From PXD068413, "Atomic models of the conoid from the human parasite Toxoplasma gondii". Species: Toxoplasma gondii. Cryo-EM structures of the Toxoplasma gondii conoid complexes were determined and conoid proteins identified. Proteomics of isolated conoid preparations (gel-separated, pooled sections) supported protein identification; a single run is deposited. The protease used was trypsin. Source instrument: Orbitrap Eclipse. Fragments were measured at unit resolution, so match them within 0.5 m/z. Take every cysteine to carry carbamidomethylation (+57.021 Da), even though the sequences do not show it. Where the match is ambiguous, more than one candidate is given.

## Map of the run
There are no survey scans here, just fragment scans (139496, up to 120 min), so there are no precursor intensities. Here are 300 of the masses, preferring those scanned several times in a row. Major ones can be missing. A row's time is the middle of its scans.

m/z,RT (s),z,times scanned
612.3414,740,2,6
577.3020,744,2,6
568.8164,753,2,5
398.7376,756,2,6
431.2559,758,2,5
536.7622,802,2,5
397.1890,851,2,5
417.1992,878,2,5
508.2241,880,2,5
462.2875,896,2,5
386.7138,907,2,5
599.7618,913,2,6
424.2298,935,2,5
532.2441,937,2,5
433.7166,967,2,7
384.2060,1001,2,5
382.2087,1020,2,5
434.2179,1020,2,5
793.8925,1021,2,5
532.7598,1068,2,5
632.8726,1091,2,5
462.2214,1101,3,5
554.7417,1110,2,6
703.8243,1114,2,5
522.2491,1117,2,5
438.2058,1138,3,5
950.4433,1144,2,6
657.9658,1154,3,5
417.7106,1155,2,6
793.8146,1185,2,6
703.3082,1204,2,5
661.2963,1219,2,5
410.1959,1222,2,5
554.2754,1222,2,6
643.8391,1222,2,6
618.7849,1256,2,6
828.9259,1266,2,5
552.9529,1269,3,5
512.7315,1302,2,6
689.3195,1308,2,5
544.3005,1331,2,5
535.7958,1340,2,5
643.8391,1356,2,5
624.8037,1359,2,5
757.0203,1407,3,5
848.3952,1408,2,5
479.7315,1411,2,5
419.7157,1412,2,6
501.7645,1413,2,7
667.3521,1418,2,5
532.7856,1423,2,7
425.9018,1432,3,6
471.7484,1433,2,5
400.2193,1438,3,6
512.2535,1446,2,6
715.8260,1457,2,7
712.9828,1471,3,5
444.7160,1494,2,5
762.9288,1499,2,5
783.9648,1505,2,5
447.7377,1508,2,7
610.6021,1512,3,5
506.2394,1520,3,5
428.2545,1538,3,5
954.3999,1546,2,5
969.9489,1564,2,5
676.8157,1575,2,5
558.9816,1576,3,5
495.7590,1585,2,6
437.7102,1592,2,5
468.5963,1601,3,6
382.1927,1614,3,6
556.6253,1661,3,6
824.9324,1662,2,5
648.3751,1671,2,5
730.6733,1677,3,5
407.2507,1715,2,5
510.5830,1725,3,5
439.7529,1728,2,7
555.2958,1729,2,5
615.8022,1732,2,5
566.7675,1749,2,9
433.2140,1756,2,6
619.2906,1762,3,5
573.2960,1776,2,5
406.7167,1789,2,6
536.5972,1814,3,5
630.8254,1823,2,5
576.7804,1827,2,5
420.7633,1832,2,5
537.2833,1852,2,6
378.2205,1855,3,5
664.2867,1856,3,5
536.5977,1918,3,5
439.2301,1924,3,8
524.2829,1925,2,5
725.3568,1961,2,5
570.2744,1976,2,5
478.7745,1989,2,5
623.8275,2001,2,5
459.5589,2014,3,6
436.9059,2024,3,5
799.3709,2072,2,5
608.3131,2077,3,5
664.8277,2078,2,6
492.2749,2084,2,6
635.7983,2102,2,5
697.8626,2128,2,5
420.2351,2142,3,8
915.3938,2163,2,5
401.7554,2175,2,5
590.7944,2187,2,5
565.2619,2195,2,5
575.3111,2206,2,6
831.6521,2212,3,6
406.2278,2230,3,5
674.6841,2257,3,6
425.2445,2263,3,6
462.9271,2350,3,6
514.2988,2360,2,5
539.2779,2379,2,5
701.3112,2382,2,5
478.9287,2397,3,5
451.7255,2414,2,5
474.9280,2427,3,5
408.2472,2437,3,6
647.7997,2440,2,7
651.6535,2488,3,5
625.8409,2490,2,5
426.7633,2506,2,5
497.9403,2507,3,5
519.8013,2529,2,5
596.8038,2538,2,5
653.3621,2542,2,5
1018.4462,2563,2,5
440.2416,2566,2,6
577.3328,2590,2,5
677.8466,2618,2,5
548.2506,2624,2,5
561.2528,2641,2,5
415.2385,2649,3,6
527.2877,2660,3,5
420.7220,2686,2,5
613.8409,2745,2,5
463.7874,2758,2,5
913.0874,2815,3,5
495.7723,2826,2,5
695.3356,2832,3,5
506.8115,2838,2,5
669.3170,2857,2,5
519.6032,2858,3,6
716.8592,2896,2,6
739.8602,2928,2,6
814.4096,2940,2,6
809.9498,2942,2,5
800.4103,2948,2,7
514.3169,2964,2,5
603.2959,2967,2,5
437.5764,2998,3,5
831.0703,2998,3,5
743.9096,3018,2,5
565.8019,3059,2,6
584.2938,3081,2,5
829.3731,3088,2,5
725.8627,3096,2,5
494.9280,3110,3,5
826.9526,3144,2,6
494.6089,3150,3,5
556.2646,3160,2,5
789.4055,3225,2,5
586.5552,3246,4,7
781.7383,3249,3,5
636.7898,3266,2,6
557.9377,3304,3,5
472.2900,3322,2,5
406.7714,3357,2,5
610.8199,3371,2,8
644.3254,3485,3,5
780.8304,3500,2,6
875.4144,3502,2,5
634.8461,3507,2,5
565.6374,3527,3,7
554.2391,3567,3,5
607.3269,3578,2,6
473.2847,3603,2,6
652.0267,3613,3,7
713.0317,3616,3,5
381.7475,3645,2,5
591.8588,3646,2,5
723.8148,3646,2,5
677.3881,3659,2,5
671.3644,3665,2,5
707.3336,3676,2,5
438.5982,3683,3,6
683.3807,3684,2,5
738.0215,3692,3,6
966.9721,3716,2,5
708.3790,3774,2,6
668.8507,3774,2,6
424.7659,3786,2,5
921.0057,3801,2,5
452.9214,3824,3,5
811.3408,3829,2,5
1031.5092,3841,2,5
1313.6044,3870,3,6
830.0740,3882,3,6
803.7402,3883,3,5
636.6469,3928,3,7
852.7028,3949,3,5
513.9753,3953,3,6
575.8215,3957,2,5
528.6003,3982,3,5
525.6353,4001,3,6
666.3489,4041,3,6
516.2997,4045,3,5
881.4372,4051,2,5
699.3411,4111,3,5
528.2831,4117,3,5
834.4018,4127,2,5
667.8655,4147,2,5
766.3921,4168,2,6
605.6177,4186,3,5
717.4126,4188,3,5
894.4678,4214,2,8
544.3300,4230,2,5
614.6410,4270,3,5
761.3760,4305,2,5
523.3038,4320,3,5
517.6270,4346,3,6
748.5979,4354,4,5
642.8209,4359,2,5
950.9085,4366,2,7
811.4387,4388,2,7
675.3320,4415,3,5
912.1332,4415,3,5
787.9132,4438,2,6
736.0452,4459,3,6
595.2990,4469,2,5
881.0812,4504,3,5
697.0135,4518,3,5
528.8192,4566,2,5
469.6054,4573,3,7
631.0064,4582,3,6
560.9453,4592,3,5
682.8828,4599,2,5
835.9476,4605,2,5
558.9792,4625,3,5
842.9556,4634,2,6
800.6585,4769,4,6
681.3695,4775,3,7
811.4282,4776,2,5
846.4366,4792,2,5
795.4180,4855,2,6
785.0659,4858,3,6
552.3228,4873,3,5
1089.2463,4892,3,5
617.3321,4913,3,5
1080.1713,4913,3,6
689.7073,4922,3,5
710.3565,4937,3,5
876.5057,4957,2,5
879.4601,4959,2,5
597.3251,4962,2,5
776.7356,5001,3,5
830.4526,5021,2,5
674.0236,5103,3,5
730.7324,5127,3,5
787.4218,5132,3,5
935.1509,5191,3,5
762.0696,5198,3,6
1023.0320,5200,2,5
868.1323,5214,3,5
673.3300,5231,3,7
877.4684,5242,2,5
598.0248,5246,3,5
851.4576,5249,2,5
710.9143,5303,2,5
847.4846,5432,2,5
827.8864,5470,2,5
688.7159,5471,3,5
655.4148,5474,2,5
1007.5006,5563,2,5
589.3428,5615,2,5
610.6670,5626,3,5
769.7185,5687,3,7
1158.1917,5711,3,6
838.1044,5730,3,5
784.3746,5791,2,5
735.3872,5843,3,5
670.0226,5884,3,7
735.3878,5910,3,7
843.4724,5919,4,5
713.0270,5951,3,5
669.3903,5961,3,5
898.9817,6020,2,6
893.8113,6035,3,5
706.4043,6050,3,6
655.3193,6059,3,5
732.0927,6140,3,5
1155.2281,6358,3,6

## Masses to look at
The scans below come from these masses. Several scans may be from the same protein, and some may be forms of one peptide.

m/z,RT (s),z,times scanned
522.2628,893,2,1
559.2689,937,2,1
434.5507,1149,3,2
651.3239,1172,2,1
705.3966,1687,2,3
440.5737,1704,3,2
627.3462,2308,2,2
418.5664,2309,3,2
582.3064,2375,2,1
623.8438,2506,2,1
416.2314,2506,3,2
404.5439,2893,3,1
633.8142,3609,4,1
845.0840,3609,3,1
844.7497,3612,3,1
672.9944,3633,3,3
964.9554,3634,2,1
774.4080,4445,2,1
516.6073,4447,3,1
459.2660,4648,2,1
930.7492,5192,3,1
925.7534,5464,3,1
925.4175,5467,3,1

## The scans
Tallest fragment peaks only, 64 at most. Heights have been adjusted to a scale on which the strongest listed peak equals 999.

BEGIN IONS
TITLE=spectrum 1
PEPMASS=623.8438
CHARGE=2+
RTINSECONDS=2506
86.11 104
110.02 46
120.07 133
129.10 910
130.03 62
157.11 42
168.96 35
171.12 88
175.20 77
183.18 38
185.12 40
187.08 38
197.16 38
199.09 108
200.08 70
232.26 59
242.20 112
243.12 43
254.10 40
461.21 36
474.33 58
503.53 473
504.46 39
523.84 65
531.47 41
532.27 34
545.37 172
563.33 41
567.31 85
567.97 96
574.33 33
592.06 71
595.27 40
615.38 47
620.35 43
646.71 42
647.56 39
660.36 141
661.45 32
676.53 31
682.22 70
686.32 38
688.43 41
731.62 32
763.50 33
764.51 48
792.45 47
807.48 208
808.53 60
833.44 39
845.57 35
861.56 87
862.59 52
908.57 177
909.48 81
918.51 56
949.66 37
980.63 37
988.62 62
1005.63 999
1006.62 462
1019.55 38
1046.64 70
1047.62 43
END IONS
Fragment assignments: 175.20 [y1 +R], 232.26 [y2 +G], 474.33 [y4 +LE], 545.37 [y5 +A], 660.36 [y6 +D], 807.48 [y7 +F], 908.57 [y8 +T], 1005.63 [y9 +P], 503.53 [y9++], 567.31 [y10++ +K], 242.20 [b2 +LK], 157.11 [y1-H2O], 988.62 [y9-NH3], 120.07 [imm(F)], 661.45 [y6 iso1], 808.53 [y7 iso1], 909.48 [y8 iso1], 1006.62 [y9 iso1]
Suggested sequence: LKPTFDALEGR
Assignment confidence: 99%
Protein: B-box zinc finger domain-containing protein (TGME49_271880, S8EYN4)

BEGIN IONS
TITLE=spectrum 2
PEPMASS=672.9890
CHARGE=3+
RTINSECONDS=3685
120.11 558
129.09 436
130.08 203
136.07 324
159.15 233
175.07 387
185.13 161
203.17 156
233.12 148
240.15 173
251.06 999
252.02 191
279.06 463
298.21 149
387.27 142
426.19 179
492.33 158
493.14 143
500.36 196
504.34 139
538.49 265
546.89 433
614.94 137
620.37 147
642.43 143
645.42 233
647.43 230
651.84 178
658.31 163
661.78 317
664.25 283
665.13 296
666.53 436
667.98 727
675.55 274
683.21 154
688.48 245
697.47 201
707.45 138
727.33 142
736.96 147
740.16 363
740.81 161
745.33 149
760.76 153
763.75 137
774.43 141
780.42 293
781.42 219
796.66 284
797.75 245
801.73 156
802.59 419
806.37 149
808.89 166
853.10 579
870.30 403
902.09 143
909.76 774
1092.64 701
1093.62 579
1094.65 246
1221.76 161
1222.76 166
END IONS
Fragment assignments: 175.07 [y1 +R], 492.33 [y4 +AFV], 620.37 [y5 +Q], 780.42 [y6 +C], 1092.64 [y9 +PSQ], 546.89 [y9++], 1221.76 [y10 +E], 675.55 [y11++ +K], 740.16 [y12++ +E], 796.66 [y13++ +L], 870.30 [y14++ +F], 279.06 [b2 +DY], 426.19 [b3 +F], 763.75 [b12++], 251.06 [a2], 120.11 [imm(F)], 136.07 [imm(Y)], 1093.62 [y9 iso1]
Suggested sequence: DYFLEKEPSQCQAFVR
Assignment confidence: 99%
Protein: B-box zinc finger domain-containing protein (TGME49_271880, S8EYN4)

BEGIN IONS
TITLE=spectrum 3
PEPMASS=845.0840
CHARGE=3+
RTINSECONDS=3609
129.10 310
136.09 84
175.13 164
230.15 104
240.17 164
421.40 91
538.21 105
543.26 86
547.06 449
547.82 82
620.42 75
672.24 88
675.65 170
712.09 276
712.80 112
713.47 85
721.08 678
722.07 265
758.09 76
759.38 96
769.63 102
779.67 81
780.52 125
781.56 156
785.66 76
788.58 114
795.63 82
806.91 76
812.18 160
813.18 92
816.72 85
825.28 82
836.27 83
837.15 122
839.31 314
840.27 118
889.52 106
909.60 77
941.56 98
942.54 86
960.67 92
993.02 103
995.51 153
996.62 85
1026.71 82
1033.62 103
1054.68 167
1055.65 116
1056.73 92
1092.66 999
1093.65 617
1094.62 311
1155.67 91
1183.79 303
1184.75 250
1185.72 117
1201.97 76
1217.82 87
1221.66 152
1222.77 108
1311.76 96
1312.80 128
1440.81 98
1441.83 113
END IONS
Fragment assignments: 175.13 [y1 +R], 421.40 [y3 +FV], 620.42 [y5 +QA], 780.52 [y6 +C], 995.51 [y8 +SQ], 1092.66 [y9 +P], 547.06 [y9++], 1221.66 [y10 +E], 675.65 [y11++ +K], 779.67 [y18+++], 812.18 [y19+++ +P], 941.56 [b7], 1054.68 [b8 +L], 1183.79 [b9 +E], 1311.76 [b10 +K], 1440.81 [b11 +E], 721.08 [b11++], 769.63 [b12++ +P], 712.09 [b11-H2O++], 1026.71 [a8], 1155.67 [a9], 136.09 [imm(Y)], 996.62 [y8 iso1], 1055.65 [b8 iso1], 1093.65 [y9 iso1], 1184.75 [b9 iso1], 1222.77 [y10 iso1]
Suggested sequence: VPYRDYFLEKEPSQCQAFVR at M+1
Assignment confidence: 99%
Protein: B-box zinc finger domain-containing protein (TGME49_271880, S8EYN4)

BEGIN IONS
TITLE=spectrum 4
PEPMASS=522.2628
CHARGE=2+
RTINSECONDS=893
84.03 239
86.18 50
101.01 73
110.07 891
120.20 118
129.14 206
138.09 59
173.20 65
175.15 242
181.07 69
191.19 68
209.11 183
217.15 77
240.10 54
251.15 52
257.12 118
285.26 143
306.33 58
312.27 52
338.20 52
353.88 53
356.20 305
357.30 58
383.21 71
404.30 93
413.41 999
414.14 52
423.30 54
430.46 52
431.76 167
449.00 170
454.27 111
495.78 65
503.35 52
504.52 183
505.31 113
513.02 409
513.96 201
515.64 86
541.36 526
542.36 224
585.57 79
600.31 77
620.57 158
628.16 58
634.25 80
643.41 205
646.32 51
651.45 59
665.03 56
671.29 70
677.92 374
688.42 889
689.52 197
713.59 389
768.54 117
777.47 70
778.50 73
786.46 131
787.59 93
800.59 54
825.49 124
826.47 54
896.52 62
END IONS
Fragment assignments: 175.15 [y1 +R], 312.27 [y2 +H], 383.21 [y3 +A], 454.27 [y4 +A], 541.36 [y5 +S], 688.42 [y6 +F], 825.49 [y7 +H], 413.41 [y7++], 896.52 [y8 +A], 449.00 [y8++], 356.20 [b3 +FAH], 503.35 [b4 +F], 671.29 [y6-NH3], 404.30 [y7-H2O++], 338.20 [b3-H2O], 643.41 [b6-H2O], 191.19 [a2], 513.02 [precursor-H2O++], 110.07 [imm(H)], 357.30 [b3 iso1], 542.36 [y5 iso1], 689.52 [y6 iso1], 826.47 [y7 iso1]
Suggested sequence: FAHFSAAHR
Assignment confidence: 99%
Protein: B-box zinc finger domain-containing protein (TGME49_271880, S8EYN4)

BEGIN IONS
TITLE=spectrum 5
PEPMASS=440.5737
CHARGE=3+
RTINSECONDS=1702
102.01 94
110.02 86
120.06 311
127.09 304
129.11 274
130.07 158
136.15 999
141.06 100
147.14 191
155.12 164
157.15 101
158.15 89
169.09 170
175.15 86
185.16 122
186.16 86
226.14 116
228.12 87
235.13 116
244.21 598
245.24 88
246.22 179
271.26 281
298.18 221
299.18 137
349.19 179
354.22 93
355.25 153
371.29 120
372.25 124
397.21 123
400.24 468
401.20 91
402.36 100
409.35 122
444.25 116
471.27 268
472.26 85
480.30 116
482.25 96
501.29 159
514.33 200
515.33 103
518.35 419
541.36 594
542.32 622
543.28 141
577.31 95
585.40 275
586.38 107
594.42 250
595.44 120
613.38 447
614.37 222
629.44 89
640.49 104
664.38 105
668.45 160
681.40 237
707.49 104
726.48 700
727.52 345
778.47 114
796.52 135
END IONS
Fragment assignments: 147.14 [y1 +K], 246.22 [y2 +V], 409.35 [y3 +Y], 480.30 [y4 +A], 594.42 [y5 +N], 707.49 [y6 +L], 354.22 [y6++], 778.47 [y7 +A], 271.26 [b2 +RN], 400.24 [b3 +E], 471.27 [b4 +A], 542.32 [b5 +A], 613.38 [b6 +A], 726.48 [b7 +L], 577.31 [y5-NH3], 372.25 [a3], 514.33 [a5], 129.11 [a1 or y1-H2O], 136.15 [imm(Y)], 401.20 [b3 iso1], 472.26 [b4 iso1], 543.28 [b5 iso1], 595.44 [y5 iso1], 614.37 [b6 iso1], 727.52 [b7 iso1]
Suggested sequence: RNEAAALNAYVK
Assignment confidence: 99%
Protein: B-box zinc finger domain-containing protein (TGME49_271880, S8EYN4)

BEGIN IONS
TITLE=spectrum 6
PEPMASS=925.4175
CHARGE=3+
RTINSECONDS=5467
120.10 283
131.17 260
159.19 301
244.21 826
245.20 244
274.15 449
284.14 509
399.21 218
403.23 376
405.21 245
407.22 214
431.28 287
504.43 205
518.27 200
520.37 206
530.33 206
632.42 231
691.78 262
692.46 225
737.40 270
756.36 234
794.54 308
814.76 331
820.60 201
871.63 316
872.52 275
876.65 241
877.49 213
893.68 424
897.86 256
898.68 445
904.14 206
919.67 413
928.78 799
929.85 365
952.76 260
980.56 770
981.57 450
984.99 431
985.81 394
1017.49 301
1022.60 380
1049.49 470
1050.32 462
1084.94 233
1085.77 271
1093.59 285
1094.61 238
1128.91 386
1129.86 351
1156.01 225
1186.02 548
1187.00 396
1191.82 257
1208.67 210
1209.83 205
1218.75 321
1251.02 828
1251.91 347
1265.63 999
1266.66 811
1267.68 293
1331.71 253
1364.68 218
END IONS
Fragment assignments: 407.22 [y3 +MEK], 520.37 [y4 +I], 893.68 [y7 +DEE], 1022.60 [y8 +E], 1093.59 [y9 +A], 1208.67 [y10 +D], 1265.63 [y11 +G], 1364.68 [y12 +V], 756.36 [y13++ +F], 897.86 [y16++ +PAD], 399.21 [b4], 737.40 [b7 +PLQ], 794.54 [b8 +G], 980.56 [b9 +W], 632.42 [b12++ or y5-NH3], 919.67 [precursor-H2O+++], 120.10 [imm(F)], 159.19 [imm(W)], 981.57 [b9 iso1], 1094.61 [y9 iso1], 1266.66 [y11 iso1]
Suggested sequence: GGHFPLQGWPADFVGDAEDEEIMEK
Assignment confidence: 99%
Protein: B-box zinc finger domain-containing protein (TGME49_271880, S8EYN4)

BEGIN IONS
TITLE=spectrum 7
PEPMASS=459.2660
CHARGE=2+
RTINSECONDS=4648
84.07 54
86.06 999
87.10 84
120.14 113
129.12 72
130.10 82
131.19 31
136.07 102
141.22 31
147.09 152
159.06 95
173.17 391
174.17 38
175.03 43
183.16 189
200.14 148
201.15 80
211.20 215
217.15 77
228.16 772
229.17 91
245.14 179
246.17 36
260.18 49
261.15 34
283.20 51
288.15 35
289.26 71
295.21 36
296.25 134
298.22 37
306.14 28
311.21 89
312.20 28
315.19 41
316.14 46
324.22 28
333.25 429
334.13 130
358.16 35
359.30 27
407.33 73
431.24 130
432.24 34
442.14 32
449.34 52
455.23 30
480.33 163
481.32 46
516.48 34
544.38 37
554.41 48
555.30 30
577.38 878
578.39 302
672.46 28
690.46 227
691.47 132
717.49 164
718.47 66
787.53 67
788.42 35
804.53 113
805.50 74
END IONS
Fragment assignments: 147.09 [y1 +K], 333.25 [y2 +W], 480.33 [y3 +F], 577.38 [y4 +P], 289.26 [y4++], 690.46 [y5 +I], 804.53 [y6 +N], 228.16 [b2 +LN], 129.12 [y1-H2O], 130.10 [y1-NH3], 315.19 [y2-H2O], 316.14 [y2-NH3], 672.46 [y5-H2O], 787.53 [y6-NH3], 211.20 [b2-NH3], 324.22 [b3-NH3], 200.14 [a2], 120.14 [imm(F)], 159.06 [imm(W)], 481.32 [y3 iso1], 578.39 [y4 iso1], 691.47 [y5 iso1], 788.42 [y6-NH3 iso1], 805.50 [y6 iso1]
Suggested sequence: LNIPFWK
Assignment confidence: 98%
Protein: B-box zinc finger domain-containing protein (TGME49_271880, S8EYN4)

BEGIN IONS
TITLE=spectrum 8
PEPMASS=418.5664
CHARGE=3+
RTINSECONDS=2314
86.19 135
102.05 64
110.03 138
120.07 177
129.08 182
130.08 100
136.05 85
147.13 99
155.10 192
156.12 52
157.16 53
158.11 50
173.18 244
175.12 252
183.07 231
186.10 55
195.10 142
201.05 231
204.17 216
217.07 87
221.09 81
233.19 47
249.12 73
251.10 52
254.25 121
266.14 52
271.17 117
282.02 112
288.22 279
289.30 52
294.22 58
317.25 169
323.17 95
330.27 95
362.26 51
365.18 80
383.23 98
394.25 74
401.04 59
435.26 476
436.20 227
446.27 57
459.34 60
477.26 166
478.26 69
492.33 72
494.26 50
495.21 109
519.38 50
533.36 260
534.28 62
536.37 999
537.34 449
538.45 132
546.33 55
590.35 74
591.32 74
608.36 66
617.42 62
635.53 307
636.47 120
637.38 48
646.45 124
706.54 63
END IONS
Fragment assignments: 147.13 [y1 +K], 204.17 [y2 +G], 317.25 [y3 +L], 446.27 [y4 +E], 533.36 [y5 +S], 646.45 [y6 +L], 195.10 [b2 +GH], 323.17 [b3 +Q], 394.25 [b4 +A], 495.21 [b5 +T], 608.36 [b6 +L], 129.08 [y1-H2O], 186.10 [y2-H2O], 477.26 [b5-H2O], 86.19 [imm(L/I)], 110.03 [imm(H)], 534.28 [y5 iso1]
Suggested sequence: GHQATLLSELGK
Assignment confidence: 99%
Protein: B-box zinc finger domain-containing protein (TGME49_271880, S8EYN4)

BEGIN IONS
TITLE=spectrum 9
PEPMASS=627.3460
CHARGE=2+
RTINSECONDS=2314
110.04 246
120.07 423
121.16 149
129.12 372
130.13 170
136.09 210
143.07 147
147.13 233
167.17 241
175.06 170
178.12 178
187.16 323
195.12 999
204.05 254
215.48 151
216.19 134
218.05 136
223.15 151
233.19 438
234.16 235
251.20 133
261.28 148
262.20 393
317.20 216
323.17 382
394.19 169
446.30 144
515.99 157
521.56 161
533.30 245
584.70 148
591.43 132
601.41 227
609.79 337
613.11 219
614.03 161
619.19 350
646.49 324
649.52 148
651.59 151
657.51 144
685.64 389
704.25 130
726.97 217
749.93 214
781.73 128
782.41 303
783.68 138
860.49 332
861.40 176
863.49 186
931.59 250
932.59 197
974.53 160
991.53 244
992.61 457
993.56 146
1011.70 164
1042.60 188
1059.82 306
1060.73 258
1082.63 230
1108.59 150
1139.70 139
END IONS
The same neutral mass as scan 8, in a different charge state and at about the same time. Shared peaks include scan 8's b3, b4, y1, y2, y3, y4, y5 and y6.
Fragment assignments: 147.13 [y1 +K], 204.05 [y2 +G], 317.20 [y3 +L], 446.30 [y4 +E], 533.30 [y5 +S], 646.49 [y6 +L], 860.49 [y8 +TL], 931.59 [y9 +A], 1059.82 [y10 +Q], 195.12 [b2 +GH], 323.17 [b3 +Q], 394.19 [b4 +A], 129.12 [y1-H2O], 187.16 [y2-NH3], 1042.60 [y10-NH3], 167.17 [a2], 619.19 [precursor-NH3++], 110.04 [imm(H)], 861.40 [y8 iso1], 1060.73 [y10 iso1]
Suggested sequence: GHQATLLSELGK
Assignment confidence: 99%
Protein: B-box zinc finger domain-containing protein (TGME49_271880, S8EYN4)

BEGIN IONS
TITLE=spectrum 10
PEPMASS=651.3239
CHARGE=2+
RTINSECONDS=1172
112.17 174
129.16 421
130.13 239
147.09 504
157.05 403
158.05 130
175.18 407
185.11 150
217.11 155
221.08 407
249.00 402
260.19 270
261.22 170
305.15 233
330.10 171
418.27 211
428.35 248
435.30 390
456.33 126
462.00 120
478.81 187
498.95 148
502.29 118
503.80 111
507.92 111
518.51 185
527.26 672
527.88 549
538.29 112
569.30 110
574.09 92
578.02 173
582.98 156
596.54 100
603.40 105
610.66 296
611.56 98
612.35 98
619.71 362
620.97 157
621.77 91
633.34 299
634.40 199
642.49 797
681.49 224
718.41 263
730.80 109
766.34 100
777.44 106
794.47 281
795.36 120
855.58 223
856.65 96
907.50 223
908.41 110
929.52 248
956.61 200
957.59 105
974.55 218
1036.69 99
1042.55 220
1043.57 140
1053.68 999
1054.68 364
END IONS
Fragment assignments: 147.09 [y1 +K], 260.19 [y2 +L], 502.29 [y4 +EL], 718.41 [y6 +TD], 855.58 [y7 +H], 428.35 [y7++], 956.61 [y8 +T], 478.81 [y8++], 1053.68 [y9 +P], 527.26 [y9++], 578.02 [y10++ +T], 249.00 [b2 +M(ox)T], 929.52 [b8], 1042.55 [b9 +L], 129.16 [y1-H2O], 221.08 [a2], 642.49 [precursor-H2O++], 856.65 [y7 iso1], 957.59 [y8 iso1], 1043.57 [b9 iso1], 1054.68 [y9 iso1]
Suggested sequence: M(ox)TPTHTDELLK
Assignment confidence: 99%
Protein: B-box zinc finger domain-containing protein (TGME49_271880, S8EYN4)

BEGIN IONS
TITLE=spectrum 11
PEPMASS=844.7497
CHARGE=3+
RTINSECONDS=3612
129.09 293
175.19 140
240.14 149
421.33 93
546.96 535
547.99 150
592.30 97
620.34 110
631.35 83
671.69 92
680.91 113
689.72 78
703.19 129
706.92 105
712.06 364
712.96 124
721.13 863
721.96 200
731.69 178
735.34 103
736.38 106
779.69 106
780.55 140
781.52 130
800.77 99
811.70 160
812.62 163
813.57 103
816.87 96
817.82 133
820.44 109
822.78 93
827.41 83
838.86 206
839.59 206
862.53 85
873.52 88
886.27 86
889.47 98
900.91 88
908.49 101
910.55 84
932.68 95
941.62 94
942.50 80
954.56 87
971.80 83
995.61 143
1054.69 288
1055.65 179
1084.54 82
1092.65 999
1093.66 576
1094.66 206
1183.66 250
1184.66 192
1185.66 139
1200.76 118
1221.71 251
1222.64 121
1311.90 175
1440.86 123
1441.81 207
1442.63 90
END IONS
Against scan 2, this peptide measures about 515.28 Da heavier. Recurring here: that scan's y1, y5, y6, y9, y9++ and y10. Moved by the same mass: scan 2's b3 to 941.62 (b7 here).
Fragment assignments: 175.19 [y1 +R], 421.33 [y3 +FV], 620.34 [y5 +QA], 780.55 [y6 +C], 908.49 [y7 +Q], 995.61 [y8 +S], 1092.65 [y9 +P], 546.96 [y9++], 1221.71 [y10 +E], 779.69 [y18+++], 631.35 [b5], 941.62 [b7 +YF], 1054.69 [b8 +L], 1183.66 [b9 +E], 1311.90 [b10 +K], 1440.86 [b11 +E], 721.13 [b11++], 712.06 [b11-H2O++], 838.86 [precursor-H2O+++], 1055.65 [b8 iso1], 1093.66 [y9 iso1], 1184.66 [b9 iso1], 1222.64 [y10 iso1]
Suggested sequence: VPYRDYFLEKEPSQCQAFVR
Assignment confidence: 99%
Protein: B-box zinc finger domain-containing protein (TGME49_271880, S8EYN4)

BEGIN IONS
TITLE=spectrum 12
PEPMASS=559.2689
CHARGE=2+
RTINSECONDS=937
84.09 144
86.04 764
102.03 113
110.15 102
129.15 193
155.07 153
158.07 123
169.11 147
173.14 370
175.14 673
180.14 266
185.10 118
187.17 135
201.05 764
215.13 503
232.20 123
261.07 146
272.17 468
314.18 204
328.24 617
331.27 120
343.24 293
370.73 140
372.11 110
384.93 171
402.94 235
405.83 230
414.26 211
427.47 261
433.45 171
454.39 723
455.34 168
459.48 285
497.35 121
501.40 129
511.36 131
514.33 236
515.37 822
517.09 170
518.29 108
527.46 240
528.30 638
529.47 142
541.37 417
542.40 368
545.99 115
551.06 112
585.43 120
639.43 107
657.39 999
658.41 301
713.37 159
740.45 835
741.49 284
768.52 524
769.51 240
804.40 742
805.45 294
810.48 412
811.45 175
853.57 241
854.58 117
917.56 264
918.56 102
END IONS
Fragment assignments: 175.14 [y1 +R], 272.17 [y2 +P], 343.24 [y3 +A], 414.26 [y4 +A], 528.30 [y5 +N], 657.39 [y6 +E], 804.40 [y7 +M(ox)], 402.94 [y7++], 917.56 [y8 +I], 459.48 [y8++], 201.05 [b2 +AE], 314.18 [b3 +I], 158.07 [y1-NH3], 173.14 [a2], 86.04 [imm(L/I)], 529.47 [y5 iso1], 658.41 [y6 iso1], 805.45 [y7 iso1], 918.56 [y8 iso1]
Suggested sequence: AEIM(ox)ENAAPR
Assignment confidence: 99%
Protein: B-box zinc finger domain-containing protein (TGME49_271880, S8EYN4)

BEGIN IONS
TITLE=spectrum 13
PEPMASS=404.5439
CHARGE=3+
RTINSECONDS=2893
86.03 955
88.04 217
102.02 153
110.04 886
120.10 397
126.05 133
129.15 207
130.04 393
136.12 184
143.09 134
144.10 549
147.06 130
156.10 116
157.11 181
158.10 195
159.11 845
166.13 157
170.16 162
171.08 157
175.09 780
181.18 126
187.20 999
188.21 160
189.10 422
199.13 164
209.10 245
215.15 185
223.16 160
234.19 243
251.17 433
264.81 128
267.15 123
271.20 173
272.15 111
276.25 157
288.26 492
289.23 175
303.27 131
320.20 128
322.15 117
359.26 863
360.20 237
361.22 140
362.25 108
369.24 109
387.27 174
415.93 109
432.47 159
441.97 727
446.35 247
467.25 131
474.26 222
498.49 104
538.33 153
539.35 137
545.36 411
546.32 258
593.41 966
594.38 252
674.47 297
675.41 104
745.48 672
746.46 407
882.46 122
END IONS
Fragment assignments: 175.09 [y1 +R], 288.26 [y2 +I], 359.26 [y3 +A], 545.36 [y4 +W], 674.47 [y5 +E], 745.48 [y6 +A], 882.46 [y7 +H], 441.97 [y7++], 498.49 [y8++ +L], 467.25 [b4], 234.19 [b4++], 538.33 [b5 +A], 157.11 [y1-H2O], 158.10 [y1-NH3], 271.20 [y2-NH3], 199.13 [b2-H2O], 88.04 [a1], 189.10 [a2], 86.03 [imm(L/I)], 110.04 [imm(H)], 159.11 [imm(W)], 360.20 [y3 iso1], 675.41 [y5 iso1], 746.46 [y6 iso1]
Suggested sequence: DTLHAEWAIR
Assignment confidence: 99%
Protein: B-box zinc finger domain-containing protein (TGME49_271880, S8EYN4)

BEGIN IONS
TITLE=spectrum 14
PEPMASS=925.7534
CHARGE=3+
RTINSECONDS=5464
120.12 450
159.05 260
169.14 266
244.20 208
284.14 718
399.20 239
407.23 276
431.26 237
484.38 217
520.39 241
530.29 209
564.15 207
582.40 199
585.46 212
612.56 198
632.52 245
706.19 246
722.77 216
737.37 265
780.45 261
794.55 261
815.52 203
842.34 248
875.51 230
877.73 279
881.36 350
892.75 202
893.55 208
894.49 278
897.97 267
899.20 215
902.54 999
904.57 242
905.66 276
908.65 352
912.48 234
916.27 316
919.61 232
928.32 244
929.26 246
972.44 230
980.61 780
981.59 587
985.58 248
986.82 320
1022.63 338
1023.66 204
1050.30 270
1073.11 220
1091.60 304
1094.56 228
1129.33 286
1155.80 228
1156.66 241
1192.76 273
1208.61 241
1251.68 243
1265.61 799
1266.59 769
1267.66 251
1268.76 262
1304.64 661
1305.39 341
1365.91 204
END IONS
Fragment assignments: 407.23 [y3 +MEK], 520.39 [y4 +I], 893.55 [y7 +DEE], 1022.63 [y8 +E], 1208.61 [y10 +DA], 1265.61 [y11 +G], 897.97 [y16++], 399.20 [b4], 737.37 [b7 +PLQ], 794.55 [b8 +G], 980.61 [b9 +W], 632.52 [b12++ +PAD], 706.19 [b13++ +F], 875.51 [y7-H2O], 919.61 [precursor-H2O+++], 120.12 [imm(F)], 159.05 [imm(W)], 981.59 [b9 iso1], 1023.66 [y8 iso1], 1266.59 [y11 iso1]
Suggested sequence: GGHFPLQGWPADFVGDAEDEEIMEK at M+1
Assignment confidence: 99%
Protein: B-box zinc finger domain-containing protein (TGME49_271880, S8EYN4)

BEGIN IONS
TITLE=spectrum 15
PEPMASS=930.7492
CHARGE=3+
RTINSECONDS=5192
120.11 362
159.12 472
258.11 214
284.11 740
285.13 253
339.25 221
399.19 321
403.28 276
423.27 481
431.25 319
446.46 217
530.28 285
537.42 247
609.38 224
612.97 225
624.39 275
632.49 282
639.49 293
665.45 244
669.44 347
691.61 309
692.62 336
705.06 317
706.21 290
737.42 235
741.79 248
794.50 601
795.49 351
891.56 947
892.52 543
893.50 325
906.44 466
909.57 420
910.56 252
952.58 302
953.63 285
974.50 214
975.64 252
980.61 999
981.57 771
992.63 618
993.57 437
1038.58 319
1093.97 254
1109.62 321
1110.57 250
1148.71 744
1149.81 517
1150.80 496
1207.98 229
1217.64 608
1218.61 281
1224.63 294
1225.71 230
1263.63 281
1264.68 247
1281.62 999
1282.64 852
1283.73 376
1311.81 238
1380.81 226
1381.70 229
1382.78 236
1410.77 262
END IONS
Against scan 6, this peptide measures about 16.00 Da heavier. Shared peaks include scan 6's b4, b7 and b9. Moved by the same mass: scan 6's y3 to 423.27, y7 to 909.57, y8 to 1038.58, y9 to 1109.62, y10 to 1224.63.
Fragment assignments: 423.27 [y3 +M(ox)EK], 665.45 [y5 +EI], 909.57 [y7 +DE], 1038.58 [y8 +E], 1109.62 [y9 +A], 1224.63 [y10 +D], 612.97 [y10++], 1281.62 [y11 +G], 1380.81 [y12 +V], 399.19 [b4], 609.38 [b6 +PL], 737.42 [b7 +Q], 980.61 [b9 +GW], 1148.71 [b11 +PA], 632.49 [b12++ +D], 1410.77 [b13 +F], 794.50 [y6 or b8], 1263.63 [b12 or y11-H2O], 120.11 [imm(F)], 159.12 [imm(W)], 910.56 [y7 iso1], 981.57 [b9 iso1], 1110.57 [y9 iso1], 1149.81 [b11 iso1], 1225.71 [y10 iso1], 1282.64 [y11 iso1], 1381.70 [y12 iso1]
Suggested sequence: GGHFPLQGWPADFVGDAEDEEIM(ox)EK
Assignment confidence: 99%
Protein: B-box zinc finger domain-containing protein (TGME49_271880, S8EYN4)

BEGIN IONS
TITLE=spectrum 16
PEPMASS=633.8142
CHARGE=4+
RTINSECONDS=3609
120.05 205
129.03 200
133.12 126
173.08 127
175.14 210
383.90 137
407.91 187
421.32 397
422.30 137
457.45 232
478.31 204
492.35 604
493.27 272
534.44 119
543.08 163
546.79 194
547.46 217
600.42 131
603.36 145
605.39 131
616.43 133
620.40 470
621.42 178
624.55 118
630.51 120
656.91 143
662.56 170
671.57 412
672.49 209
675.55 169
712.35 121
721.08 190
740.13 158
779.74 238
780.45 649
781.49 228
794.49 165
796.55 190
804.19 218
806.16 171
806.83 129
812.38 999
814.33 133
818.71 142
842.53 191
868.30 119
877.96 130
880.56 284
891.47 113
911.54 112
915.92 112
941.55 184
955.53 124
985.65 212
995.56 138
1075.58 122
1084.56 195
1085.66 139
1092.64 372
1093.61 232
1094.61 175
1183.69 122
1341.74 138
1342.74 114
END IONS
The same neutral mass as scan 11, at another charge and at about the same time. Shared peaks include that scan's y1, y3, y5, y6, y8, y9, y9++ and y18+++.
Fragment assignments: 175.14 [y1 +R], 421.32 [y3 +FV], 492.35 [y4 +A], 620.40 [y5 +Q], 780.45 [y6 +C], 995.56 [y8 +SQ], 1092.64 [y9 +P], 546.79 [y9++], 675.55 [y11++ +KE], 740.13 [y12++ +E], 796.55 [y13++ +L], 779.74 [y18+++], 794.49 [b6], 941.55 [b7 +F], 1183.69 [b9 +LE], 721.08 [b11++ +KE], 891.47 [y7-NH3], 1075.58 [y9-NH3], 804.19 [b13-H2O++], 603.36 [y5-NH3 or a5], 120.05 [imm(F)], 422.30 [y3 iso1], 493.27 [y4 iso1], 621.42 [y5 iso1], 781.49 [y6 iso1], 1093.61 [y9 iso1]
Suggested sequence: VPYRDYFLEKEPSQCQAFVR
Assignment confidence: 99%
Protein: B-box zinc finger domain-containing protein (TGME49_271880, S8EYN4)

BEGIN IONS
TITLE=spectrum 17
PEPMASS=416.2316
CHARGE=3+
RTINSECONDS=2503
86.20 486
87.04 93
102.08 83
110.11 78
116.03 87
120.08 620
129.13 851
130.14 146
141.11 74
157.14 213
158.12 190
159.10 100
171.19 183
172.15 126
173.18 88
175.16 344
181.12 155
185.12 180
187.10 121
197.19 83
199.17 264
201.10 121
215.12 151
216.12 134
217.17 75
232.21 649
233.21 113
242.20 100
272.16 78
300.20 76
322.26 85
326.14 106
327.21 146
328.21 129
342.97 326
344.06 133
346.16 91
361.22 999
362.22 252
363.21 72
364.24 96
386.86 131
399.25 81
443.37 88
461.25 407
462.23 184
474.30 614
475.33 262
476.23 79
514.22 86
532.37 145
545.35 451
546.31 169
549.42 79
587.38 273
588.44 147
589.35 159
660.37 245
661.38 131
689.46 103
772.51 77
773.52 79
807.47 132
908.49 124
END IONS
Same neutral mass as scan 1, in a different charge state and at about the same time. Recurring here: scan 1's b2, y1, y2, y4, y5, y6, y7 and y8.
Fragment assignments: 175.16 [y1 +R], 232.21 [y2 +G], 361.22 [y3 +E], 181.12 [y3++], 474.30 [y4 +L], 545.35 [y5 +A], 660.37 [y6 +D], 807.47 [y7 +F], 908.49 [y8 +T], 242.20 [b2 +LK], 587.38 [b5 +PTF], 773.52 [b7 +DA], 157.14 [y1-H2O], 215.12 [y2-NH3], 342.97 [b6-H2O++], 86.20 [imm(L/I)], 120.08 [imm(F)], 362.22 [y3 iso1], 475.33 [y4 iso1], 546.31 [y5 iso1], 661.38 [y6 iso1]
Suggested sequence: LKPTFDALEGR
Assignment confidence: 99%
Protein: B-box zinc finger domain-containing protein (TGME49_271880, S8EYN4)

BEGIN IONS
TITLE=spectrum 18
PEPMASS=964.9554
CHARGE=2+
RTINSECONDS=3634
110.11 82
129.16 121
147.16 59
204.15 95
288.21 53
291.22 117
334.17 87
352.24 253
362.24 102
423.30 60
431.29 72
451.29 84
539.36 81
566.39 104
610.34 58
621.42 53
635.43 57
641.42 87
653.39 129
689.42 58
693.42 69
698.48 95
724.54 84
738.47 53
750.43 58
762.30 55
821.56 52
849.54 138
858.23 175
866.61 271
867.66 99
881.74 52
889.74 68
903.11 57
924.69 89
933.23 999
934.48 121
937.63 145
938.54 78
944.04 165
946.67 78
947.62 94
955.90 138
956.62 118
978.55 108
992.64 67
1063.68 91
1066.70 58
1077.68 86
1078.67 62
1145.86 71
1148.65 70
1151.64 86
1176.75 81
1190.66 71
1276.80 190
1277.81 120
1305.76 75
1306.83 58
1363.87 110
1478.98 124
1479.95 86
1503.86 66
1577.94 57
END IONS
Fragment assignments: 147.16 [y1 +K], 204.15 [y2 +G], 291.22 [y3 +S], 362.24 [y4 +A], 693.42 [b5], 750.43 [b6 +G], 849.54 [b7 +V], 978.55 [b8 +E], 1077.68 [b9 +V], 539.36 [b9++], 1176.75 [b10 +V], 1305.76 [b11 +E], 653.39 [b11++], 431.29 [b3-H2O], 821.56 [a7], 1148.65 [a10], 129.16 [a1 or y1-H2O], 955.90 [precursor-H2O++], 1078.67 [b9 iso1], 1306.83 [b11 iso1]
Suggested sequence: REYPFGVEVVEM(ox)DASGK
Assignment confidence: 99%
Protein: B-box zinc finger domain-containing protein (TGME49_271880, S8EYN4)

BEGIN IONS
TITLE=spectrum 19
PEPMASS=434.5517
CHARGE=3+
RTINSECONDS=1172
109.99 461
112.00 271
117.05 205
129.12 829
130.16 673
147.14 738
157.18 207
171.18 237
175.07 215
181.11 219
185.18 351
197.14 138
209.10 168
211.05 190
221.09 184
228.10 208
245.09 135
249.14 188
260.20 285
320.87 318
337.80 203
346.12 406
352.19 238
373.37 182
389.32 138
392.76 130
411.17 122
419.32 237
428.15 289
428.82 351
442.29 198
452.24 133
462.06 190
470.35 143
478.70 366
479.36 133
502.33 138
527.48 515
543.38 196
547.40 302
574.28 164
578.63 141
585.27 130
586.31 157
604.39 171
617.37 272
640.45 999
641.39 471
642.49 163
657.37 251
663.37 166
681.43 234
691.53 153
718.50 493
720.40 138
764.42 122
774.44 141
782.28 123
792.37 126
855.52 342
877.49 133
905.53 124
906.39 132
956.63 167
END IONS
Same neutral mass as scan 10, in a different charge state and at about the same time. The peaks in common include scan 10's y1, y2, y4, y6, y7, y8, y8++ and y9++.
Fragment assignments: 147.14 [y1 +K], 260.20 [y2 +L], 373.37 [y3 +L], 502.33 [y4 +E], 617.37 [y5 +D], 718.50 [y6 +T], 855.52 [y7 +H], 956.63 [y8 +T], 478.70 [y8++], 527.48 [y9++ +P], 352.19 [y9+++], 249.14 [b2 +M(ox)T], 346.12 [b3 +P], 578.63 [b10++], 129.12 [y1-H2O], 221.09 [a2], 109.99 [imm(H)]
Suggested sequence: M(ox)TPTHTDELLK
Assignment confidence: 99%
Protein: B-box zinc finger domain-containing protein (TGME49_271880, S8EYN4)

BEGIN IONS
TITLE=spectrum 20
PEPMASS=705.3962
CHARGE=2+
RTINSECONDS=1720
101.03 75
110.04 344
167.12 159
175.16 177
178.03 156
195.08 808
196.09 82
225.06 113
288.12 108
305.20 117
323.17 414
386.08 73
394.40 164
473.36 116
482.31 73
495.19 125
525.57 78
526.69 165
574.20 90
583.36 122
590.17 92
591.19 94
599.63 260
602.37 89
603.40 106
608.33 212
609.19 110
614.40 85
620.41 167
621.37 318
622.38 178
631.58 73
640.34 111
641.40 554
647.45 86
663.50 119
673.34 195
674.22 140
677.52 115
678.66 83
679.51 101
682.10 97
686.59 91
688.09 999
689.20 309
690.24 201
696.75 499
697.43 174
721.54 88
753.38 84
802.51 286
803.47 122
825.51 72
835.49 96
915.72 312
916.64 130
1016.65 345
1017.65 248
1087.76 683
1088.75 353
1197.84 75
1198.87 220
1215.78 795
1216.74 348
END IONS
Compared with scan 9, this peptide measures about 156.10 Da heavier. Recurring here: scan 9's b2 and b3. Moved by the same mass: that scan's y3 to 473.36 (y4 here), y4 to 602.37 (y5 here), y6 to 802.51 (y7 here), y8 to 1016.65 (y9 here), y9 to 1087.76 (y10 here).
Fragment assignments: 175.16 [y1 +R], 473.36 [y4 +LGK], 602.37 [y5 +E], 802.51 [y7 +LS], 915.72 [y8 +L], 1016.65 [y9 +T], 1087.76 [y10 +A], 1215.78 [y11 +Q], 195.08 [b2 +GH], 323.17 [b3 +Q], 495.19 [b5 +AT], 608.33 [b6 +L], 721.54 [b7 +L], 1197.84 [y11-H2O], 305.20 [b3-H2O], 167.12 [a2], 696.75 [precursor-H2O++], 110.04 [imm(H)], 609.19 [b6 iso1], 803.47 [y7 iso1], 916.64 [y8 iso1], 1017.65 [y9 iso1], 1088.75 [y10 iso1], 1216.74 [y11 iso1]
Suggested sequence: GHQATLLSELGKR
Assignment confidence: 99%
Protein: B-box zinc finger domain-containing protein (TGME49_271880, S8EYN4)

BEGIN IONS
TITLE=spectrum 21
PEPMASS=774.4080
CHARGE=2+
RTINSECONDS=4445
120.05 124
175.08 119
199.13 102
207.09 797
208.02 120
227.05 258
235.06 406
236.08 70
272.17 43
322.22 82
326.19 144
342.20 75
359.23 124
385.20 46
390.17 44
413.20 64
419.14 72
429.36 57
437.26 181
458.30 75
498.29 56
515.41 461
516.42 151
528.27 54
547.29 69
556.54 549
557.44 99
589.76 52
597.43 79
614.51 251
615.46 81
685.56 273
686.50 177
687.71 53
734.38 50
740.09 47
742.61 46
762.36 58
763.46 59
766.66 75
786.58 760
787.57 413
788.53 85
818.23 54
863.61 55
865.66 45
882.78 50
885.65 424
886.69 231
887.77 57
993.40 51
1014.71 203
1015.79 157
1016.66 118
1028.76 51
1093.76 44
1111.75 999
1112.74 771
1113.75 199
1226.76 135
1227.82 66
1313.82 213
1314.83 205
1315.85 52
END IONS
Fragment assignments: 175.08 [y1 +R], 359.23 [y3 +LA], 458.30 [y4 +V], 515.41 [y5 +G], 614.51 [y6 +V], 685.56 [y7 +A], 786.58 [y8 +T], 885.65 [y9 +V], 1014.71 [y10 +E], 1111.75 [y11 +P], 556.54 [y11++], 1226.76 [y12 +D], 1313.82 [y13 +S], 235.06 [b2 +SF], 322.22 [b3 +S], 437.26 [b4 +D], 762.36 [b7 +PEV], 863.61 [b8 +T], 342.20 [y3-NH3], 597.43 [y6-NH3], 1093.76 [y11-H2O], 419.14 [b4-H2O], 207.09 [a2], 734.38 [a7], 120.05 [imm(F)], 516.42 [y5 iso1], 615.46 [y6 iso1], 787.57 [y8 iso1], 886.69 [y9 iso1], 1015.79 [y10 iso1], 1112.74 [y11 iso1], 1227.82 [y12 iso1], 1314.83 [y13 iso1]
Suggested sequence: SFSDPEVTAVGVLAR
Assignment confidence: 99%
Protein: B-box zinc finger domain-containing protein (TGME49_271880, S8EYN4)

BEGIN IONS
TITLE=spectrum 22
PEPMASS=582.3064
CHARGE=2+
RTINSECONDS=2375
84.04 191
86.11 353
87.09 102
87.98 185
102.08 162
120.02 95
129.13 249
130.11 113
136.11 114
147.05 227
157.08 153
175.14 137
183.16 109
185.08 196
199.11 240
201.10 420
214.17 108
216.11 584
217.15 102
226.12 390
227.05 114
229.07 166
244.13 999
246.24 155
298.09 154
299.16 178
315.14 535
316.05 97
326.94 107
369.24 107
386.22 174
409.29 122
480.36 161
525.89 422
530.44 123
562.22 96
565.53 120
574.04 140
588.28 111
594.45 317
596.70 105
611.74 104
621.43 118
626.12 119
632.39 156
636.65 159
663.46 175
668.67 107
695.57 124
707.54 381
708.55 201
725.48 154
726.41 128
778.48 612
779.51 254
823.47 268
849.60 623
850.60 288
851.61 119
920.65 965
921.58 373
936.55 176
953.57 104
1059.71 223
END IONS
Compared with scan 5, the neutral mass is about 156.10 Da lighter. Recurring here: scan 5's y1, y2, y3, y4, y5, y6 and y7. Shifted by that mass: scan 5's b3 to 244.13 (b2 here), b4 to 315.14 (b3 here), b5 to 386.22 (b4 here).
Fragment assignments: 147.05 [y1 +K], 246.24 [y2 +V], 409.29 [y3 +Y], 480.36 [y4 +A], 594.45 [y5 +N], 707.54 [y6 +L], 778.48 [y7 +A], 849.60 [y8 +A], 920.65 [y9 +A], 244.13 [b2 +NE], 315.14 [b3 +A], 386.22 [b4 +A], 129.13 [y1-H2O], 226.12 [b2-H2O], 298.09 [b3-NH3], 369.24 [b4-NH3], 216.11 [a2], 86.11 [imm(L/I)], 136.11 [imm(Y)], 708.55 [y6 iso1], 779.51 [y7 iso1], 850.60 [y8 iso1], 921.58 [y9 iso1]
Suggested sequence: NEAAALNAYVK
Assignment confidence: 99%
Protein: B-box zinc finger domain-containing protein (TGME49_271880, S8EYN4)

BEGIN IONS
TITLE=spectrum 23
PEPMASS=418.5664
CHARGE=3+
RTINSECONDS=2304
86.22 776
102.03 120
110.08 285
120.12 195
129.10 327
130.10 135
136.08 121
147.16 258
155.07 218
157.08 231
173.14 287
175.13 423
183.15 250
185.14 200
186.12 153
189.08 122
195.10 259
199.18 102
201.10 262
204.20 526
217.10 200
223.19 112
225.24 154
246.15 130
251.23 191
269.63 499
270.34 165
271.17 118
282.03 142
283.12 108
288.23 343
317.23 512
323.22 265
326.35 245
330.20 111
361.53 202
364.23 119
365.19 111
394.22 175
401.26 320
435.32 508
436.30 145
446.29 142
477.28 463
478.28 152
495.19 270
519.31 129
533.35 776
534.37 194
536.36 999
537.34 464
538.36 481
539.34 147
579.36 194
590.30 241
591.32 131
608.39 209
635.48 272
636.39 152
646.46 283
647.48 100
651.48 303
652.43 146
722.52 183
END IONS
Same precursor as scan 8 and at about the same time. The peaks in common include scan 8's b5, b6, y1, y2, y3, y4, y5 and y6.
Fragment assignments: 147.16 [y1 +K], 204.20 [y2 +G], 317.23 [y3 +L], 446.29 [y4 +E], 533.35 [y5 +S], 646.46 [y6 +L], 195.10 [b2 +GH], 323.22 [b3 +Q], 394.22 [b4 +A], 495.19 [b5 +T], 608.39 [b6 +L], 361.53 [b7++ +L], 129.10 [y1-H2O], 477.28 [b5-H2O], 86.22 [imm(L/I)], 110.08 [imm(H)], 534.37 [y5 iso1], 647.48 [y6 iso1]
Suggested sequence: GHQATLLSELGK
Assignment confidence: 99%
Protein: B-box zinc finger domain-containing protein (TGME49_271880, S8EYN4)

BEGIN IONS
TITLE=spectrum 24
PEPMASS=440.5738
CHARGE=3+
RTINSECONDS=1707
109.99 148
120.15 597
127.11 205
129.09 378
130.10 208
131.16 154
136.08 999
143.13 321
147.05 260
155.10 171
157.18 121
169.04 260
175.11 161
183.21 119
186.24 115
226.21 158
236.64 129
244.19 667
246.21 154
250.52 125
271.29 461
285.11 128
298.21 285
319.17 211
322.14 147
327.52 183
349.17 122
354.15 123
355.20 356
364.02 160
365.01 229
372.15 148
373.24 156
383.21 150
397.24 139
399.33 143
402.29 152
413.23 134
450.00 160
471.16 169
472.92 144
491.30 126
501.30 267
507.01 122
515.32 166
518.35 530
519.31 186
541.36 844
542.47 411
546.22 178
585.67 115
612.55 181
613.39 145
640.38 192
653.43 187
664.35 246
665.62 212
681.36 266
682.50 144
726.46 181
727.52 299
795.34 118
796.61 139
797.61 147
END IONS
The same precursor as scan 5 and at about the same time. Recurring here: that scan's b2, b7, y1 and y2.
Fragment assignments: 147.05 [y1 +K], 246.21 [y2 +V], 271.29 [b2 +RN], 726.46 [b7], 364.02 [b7++], 129.09 [a1 or y1-H2O], 136.08 [imm(Y)]
Suggested sequence: RNEAAALNAYVK
Assignment confidence: 98%
Protein: B-box zinc finger domain-containing protein (TGME49_271880, S8EYN4)

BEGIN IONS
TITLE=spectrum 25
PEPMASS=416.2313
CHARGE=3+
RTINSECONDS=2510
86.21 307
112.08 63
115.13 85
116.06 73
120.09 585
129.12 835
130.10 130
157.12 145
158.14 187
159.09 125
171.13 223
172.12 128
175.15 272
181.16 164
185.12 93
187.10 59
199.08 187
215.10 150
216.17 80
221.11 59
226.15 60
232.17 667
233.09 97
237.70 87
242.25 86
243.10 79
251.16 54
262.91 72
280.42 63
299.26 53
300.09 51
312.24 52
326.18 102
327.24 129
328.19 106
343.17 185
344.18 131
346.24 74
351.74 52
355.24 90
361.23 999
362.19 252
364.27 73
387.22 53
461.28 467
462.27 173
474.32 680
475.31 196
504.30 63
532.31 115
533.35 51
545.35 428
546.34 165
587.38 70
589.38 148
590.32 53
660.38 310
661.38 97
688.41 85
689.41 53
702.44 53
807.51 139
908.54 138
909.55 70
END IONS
The same precursor as scan 17 and at about the same time. Recurring here: that scan's y2, y3, y3++, y4, y5, y6, y7 and y8.
Fragment assignments: 175.15 [y1 +R], 232.17 [y2 +G], 361.23 [y3 +E], 181.16 [y3++], 474.32 [y4 +L], 237.70 [y4++], 545.35 [y5 +A], 660.38 [y6 +D], 807.51 [y7 +F], 908.54 [y8 +T], 242.25 [b2 +LK], 587.38 [b5 +PTF], 702.44 [b6 +D], 351.74 [b6++], 387.22 [b7++ +A], 157.12 [y1-H2O], 158.14 [y1-NH3], 343.17 [y3-H2O or b6-NH3++], 86.21 [imm(L/I)], 120.09 [imm(F)], 362.19 [y3 iso1], 475.31 [y4 iso1], 546.34 [y5 iso1], 661.38 [y6 iso1], 909.55 [y8 iso1]
Suggested sequence: LKPTFDALEGR
Assignment confidence: 99%
Protein: B-box zinc finger domain-containing protein (TGME49_271880, S8EYN4)

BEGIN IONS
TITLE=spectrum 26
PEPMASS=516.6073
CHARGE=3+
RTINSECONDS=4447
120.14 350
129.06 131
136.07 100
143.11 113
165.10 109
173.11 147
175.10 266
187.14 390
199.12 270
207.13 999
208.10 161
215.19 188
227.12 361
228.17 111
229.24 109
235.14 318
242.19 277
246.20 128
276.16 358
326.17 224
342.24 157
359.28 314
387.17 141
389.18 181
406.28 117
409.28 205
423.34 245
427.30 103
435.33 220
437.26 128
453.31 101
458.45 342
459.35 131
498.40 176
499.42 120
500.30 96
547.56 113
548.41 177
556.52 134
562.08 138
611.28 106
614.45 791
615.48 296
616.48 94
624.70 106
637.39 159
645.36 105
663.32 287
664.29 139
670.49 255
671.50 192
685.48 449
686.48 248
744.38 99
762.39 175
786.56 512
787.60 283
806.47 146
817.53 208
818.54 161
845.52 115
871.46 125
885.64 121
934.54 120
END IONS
The same neutral mass as scan 21, at another charge and at about the same time. Shared peaks include scan 21's y1, y3, y4, y6, y7, y8, y9 and y11++.
Fragment assignments: 175.10 [y1 +R], 246.20 [y2 +A], 359.28 [y3 +L], 458.45 [y4 +V], 614.45 [y6 +VG], 685.48 [y7 +A], 786.56 [y8 +T], 885.64 [y9 +V], 556.52 [y11++ +PE], 235.14 [b2 +SF], 437.26 [b4 +SD], 663.32 [b6 +PE], 762.39 [b7 +V], 934.54 [b9 +TA], 342.24 [y3-NH3], 498.40 [y5-NH3], 744.38 [b7-H2O], 423.34 [b8-H2O++], 207.13 [a2], 120.14 [imm(F)], 459.35 [y4 iso1], 615.48 [y6 iso1], 664.29 [b6 iso1], 686.48 [y7 iso1], 787.60 [y8 iso1]
Suggested sequence: SFSDPEVTAVGVLAR
Assignment confidence: 99%
Protein: B-box zinc finger domain-containing protein (TGME49_271880, S8EYN4)

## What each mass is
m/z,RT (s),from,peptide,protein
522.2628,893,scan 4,FAHFSAAHR,B-box zinc finger domain-containing protein (S8EYN4)
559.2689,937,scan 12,AEIM(ox)ENAAPR,B-box zinc finger domain-containing protein (S8EYN4)
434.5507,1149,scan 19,M(ox)TPTHTDELLK,B-box zinc finger domain-containing protein (S8EYN4)
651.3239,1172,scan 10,M(ox)TPTHTDELLK,B-box zinc finger domain-containing protein (S8EYN4)
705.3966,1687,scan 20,GHQATLLSELGKR,B-box zinc finger domain-containing protein (S8EYN4)
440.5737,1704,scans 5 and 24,RNEAAALNAYVK,B-box zinc finger domain-containing protein (S8EYN4)
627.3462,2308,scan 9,GHQATLLSELGK,B-box zinc finger domain-containing protein (S8EYN4)
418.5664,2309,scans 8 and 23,GHQATLLSELGK,B-box zinc finger domain-containing protein (S8EYN4)
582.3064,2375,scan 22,NEAAALNAYVK,B-box zinc finger domain-containing protein (S8EYN4)
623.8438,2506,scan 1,LKPTFDALEGR,B-box zinc finger domain-containing protein (S8EYN4)
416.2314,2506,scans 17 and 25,LKPTFDALEGR,B-box zinc finger domain-containing protein (S8EYN4)
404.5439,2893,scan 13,DTLHAEWAIR,B-box zinc finger domain-containing protein (S8EYN4)
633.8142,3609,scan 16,VPYRDYFLEKEPSQCQAFVR,B-box zinc finger domain-containing protein (S8EYN4)
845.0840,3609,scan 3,VPYRDYFLEKEPSQCQAFVR at M+1,B-box zinc finger domain-containing protein (S8EYN4)
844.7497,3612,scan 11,VPYRDYFLEKEPSQCQAFVR,B-box zinc finger domain-containing protein (S8EYN4)
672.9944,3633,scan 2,DYFLEKEPSQCQAFVR,B-box zinc finger domain-containing protein (S8EYN4)
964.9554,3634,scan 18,REYPFGVEVVEM(ox)DASGK,B-box zinc finger domain-containing protein (S8EYN4)
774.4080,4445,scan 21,SFSDPEVTAVGVLAR,B-box zinc finger domain-containing protein (S8EYN4)
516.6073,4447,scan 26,SFSDPEVTAVGVLAR,B-box zinc finger domain-containing protein (S8EYN4)
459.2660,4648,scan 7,LNIPFWK,B-box zinc finger domain-containing protein (S8EYN4)
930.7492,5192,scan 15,GGHFPLQGWPADFVGDAEDEEIM(ox)EK,B-box zinc finger domain-containing protein (S8EYN4)
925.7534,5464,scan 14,GGHFPLQGWPADFVGDAEDEEIMEK at M+1,B-box zinc finger domain-containing protein (S8EYN4)
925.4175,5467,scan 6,GGHFPLQGWPADFVGDAEDEEIMEK,B-box zinc finger domain-containing protein (S8EYN4)

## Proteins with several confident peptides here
- Scans 1, 2, 3, 4, 5, 6, 7, 8, 9, 10, 11, 12, 13, 14, 15, 16, 17, 18, 19, 20, 21, 22, 23, 24, 25 and 26: 15 peptides of B-box zinc finger domain-containing protein (TGME49_271880, S8EYN4). These scans cover residues 332-366, 377-394, 423-447, 465-484, 486-495, 530-561 and 843-861 of its 1404 residues.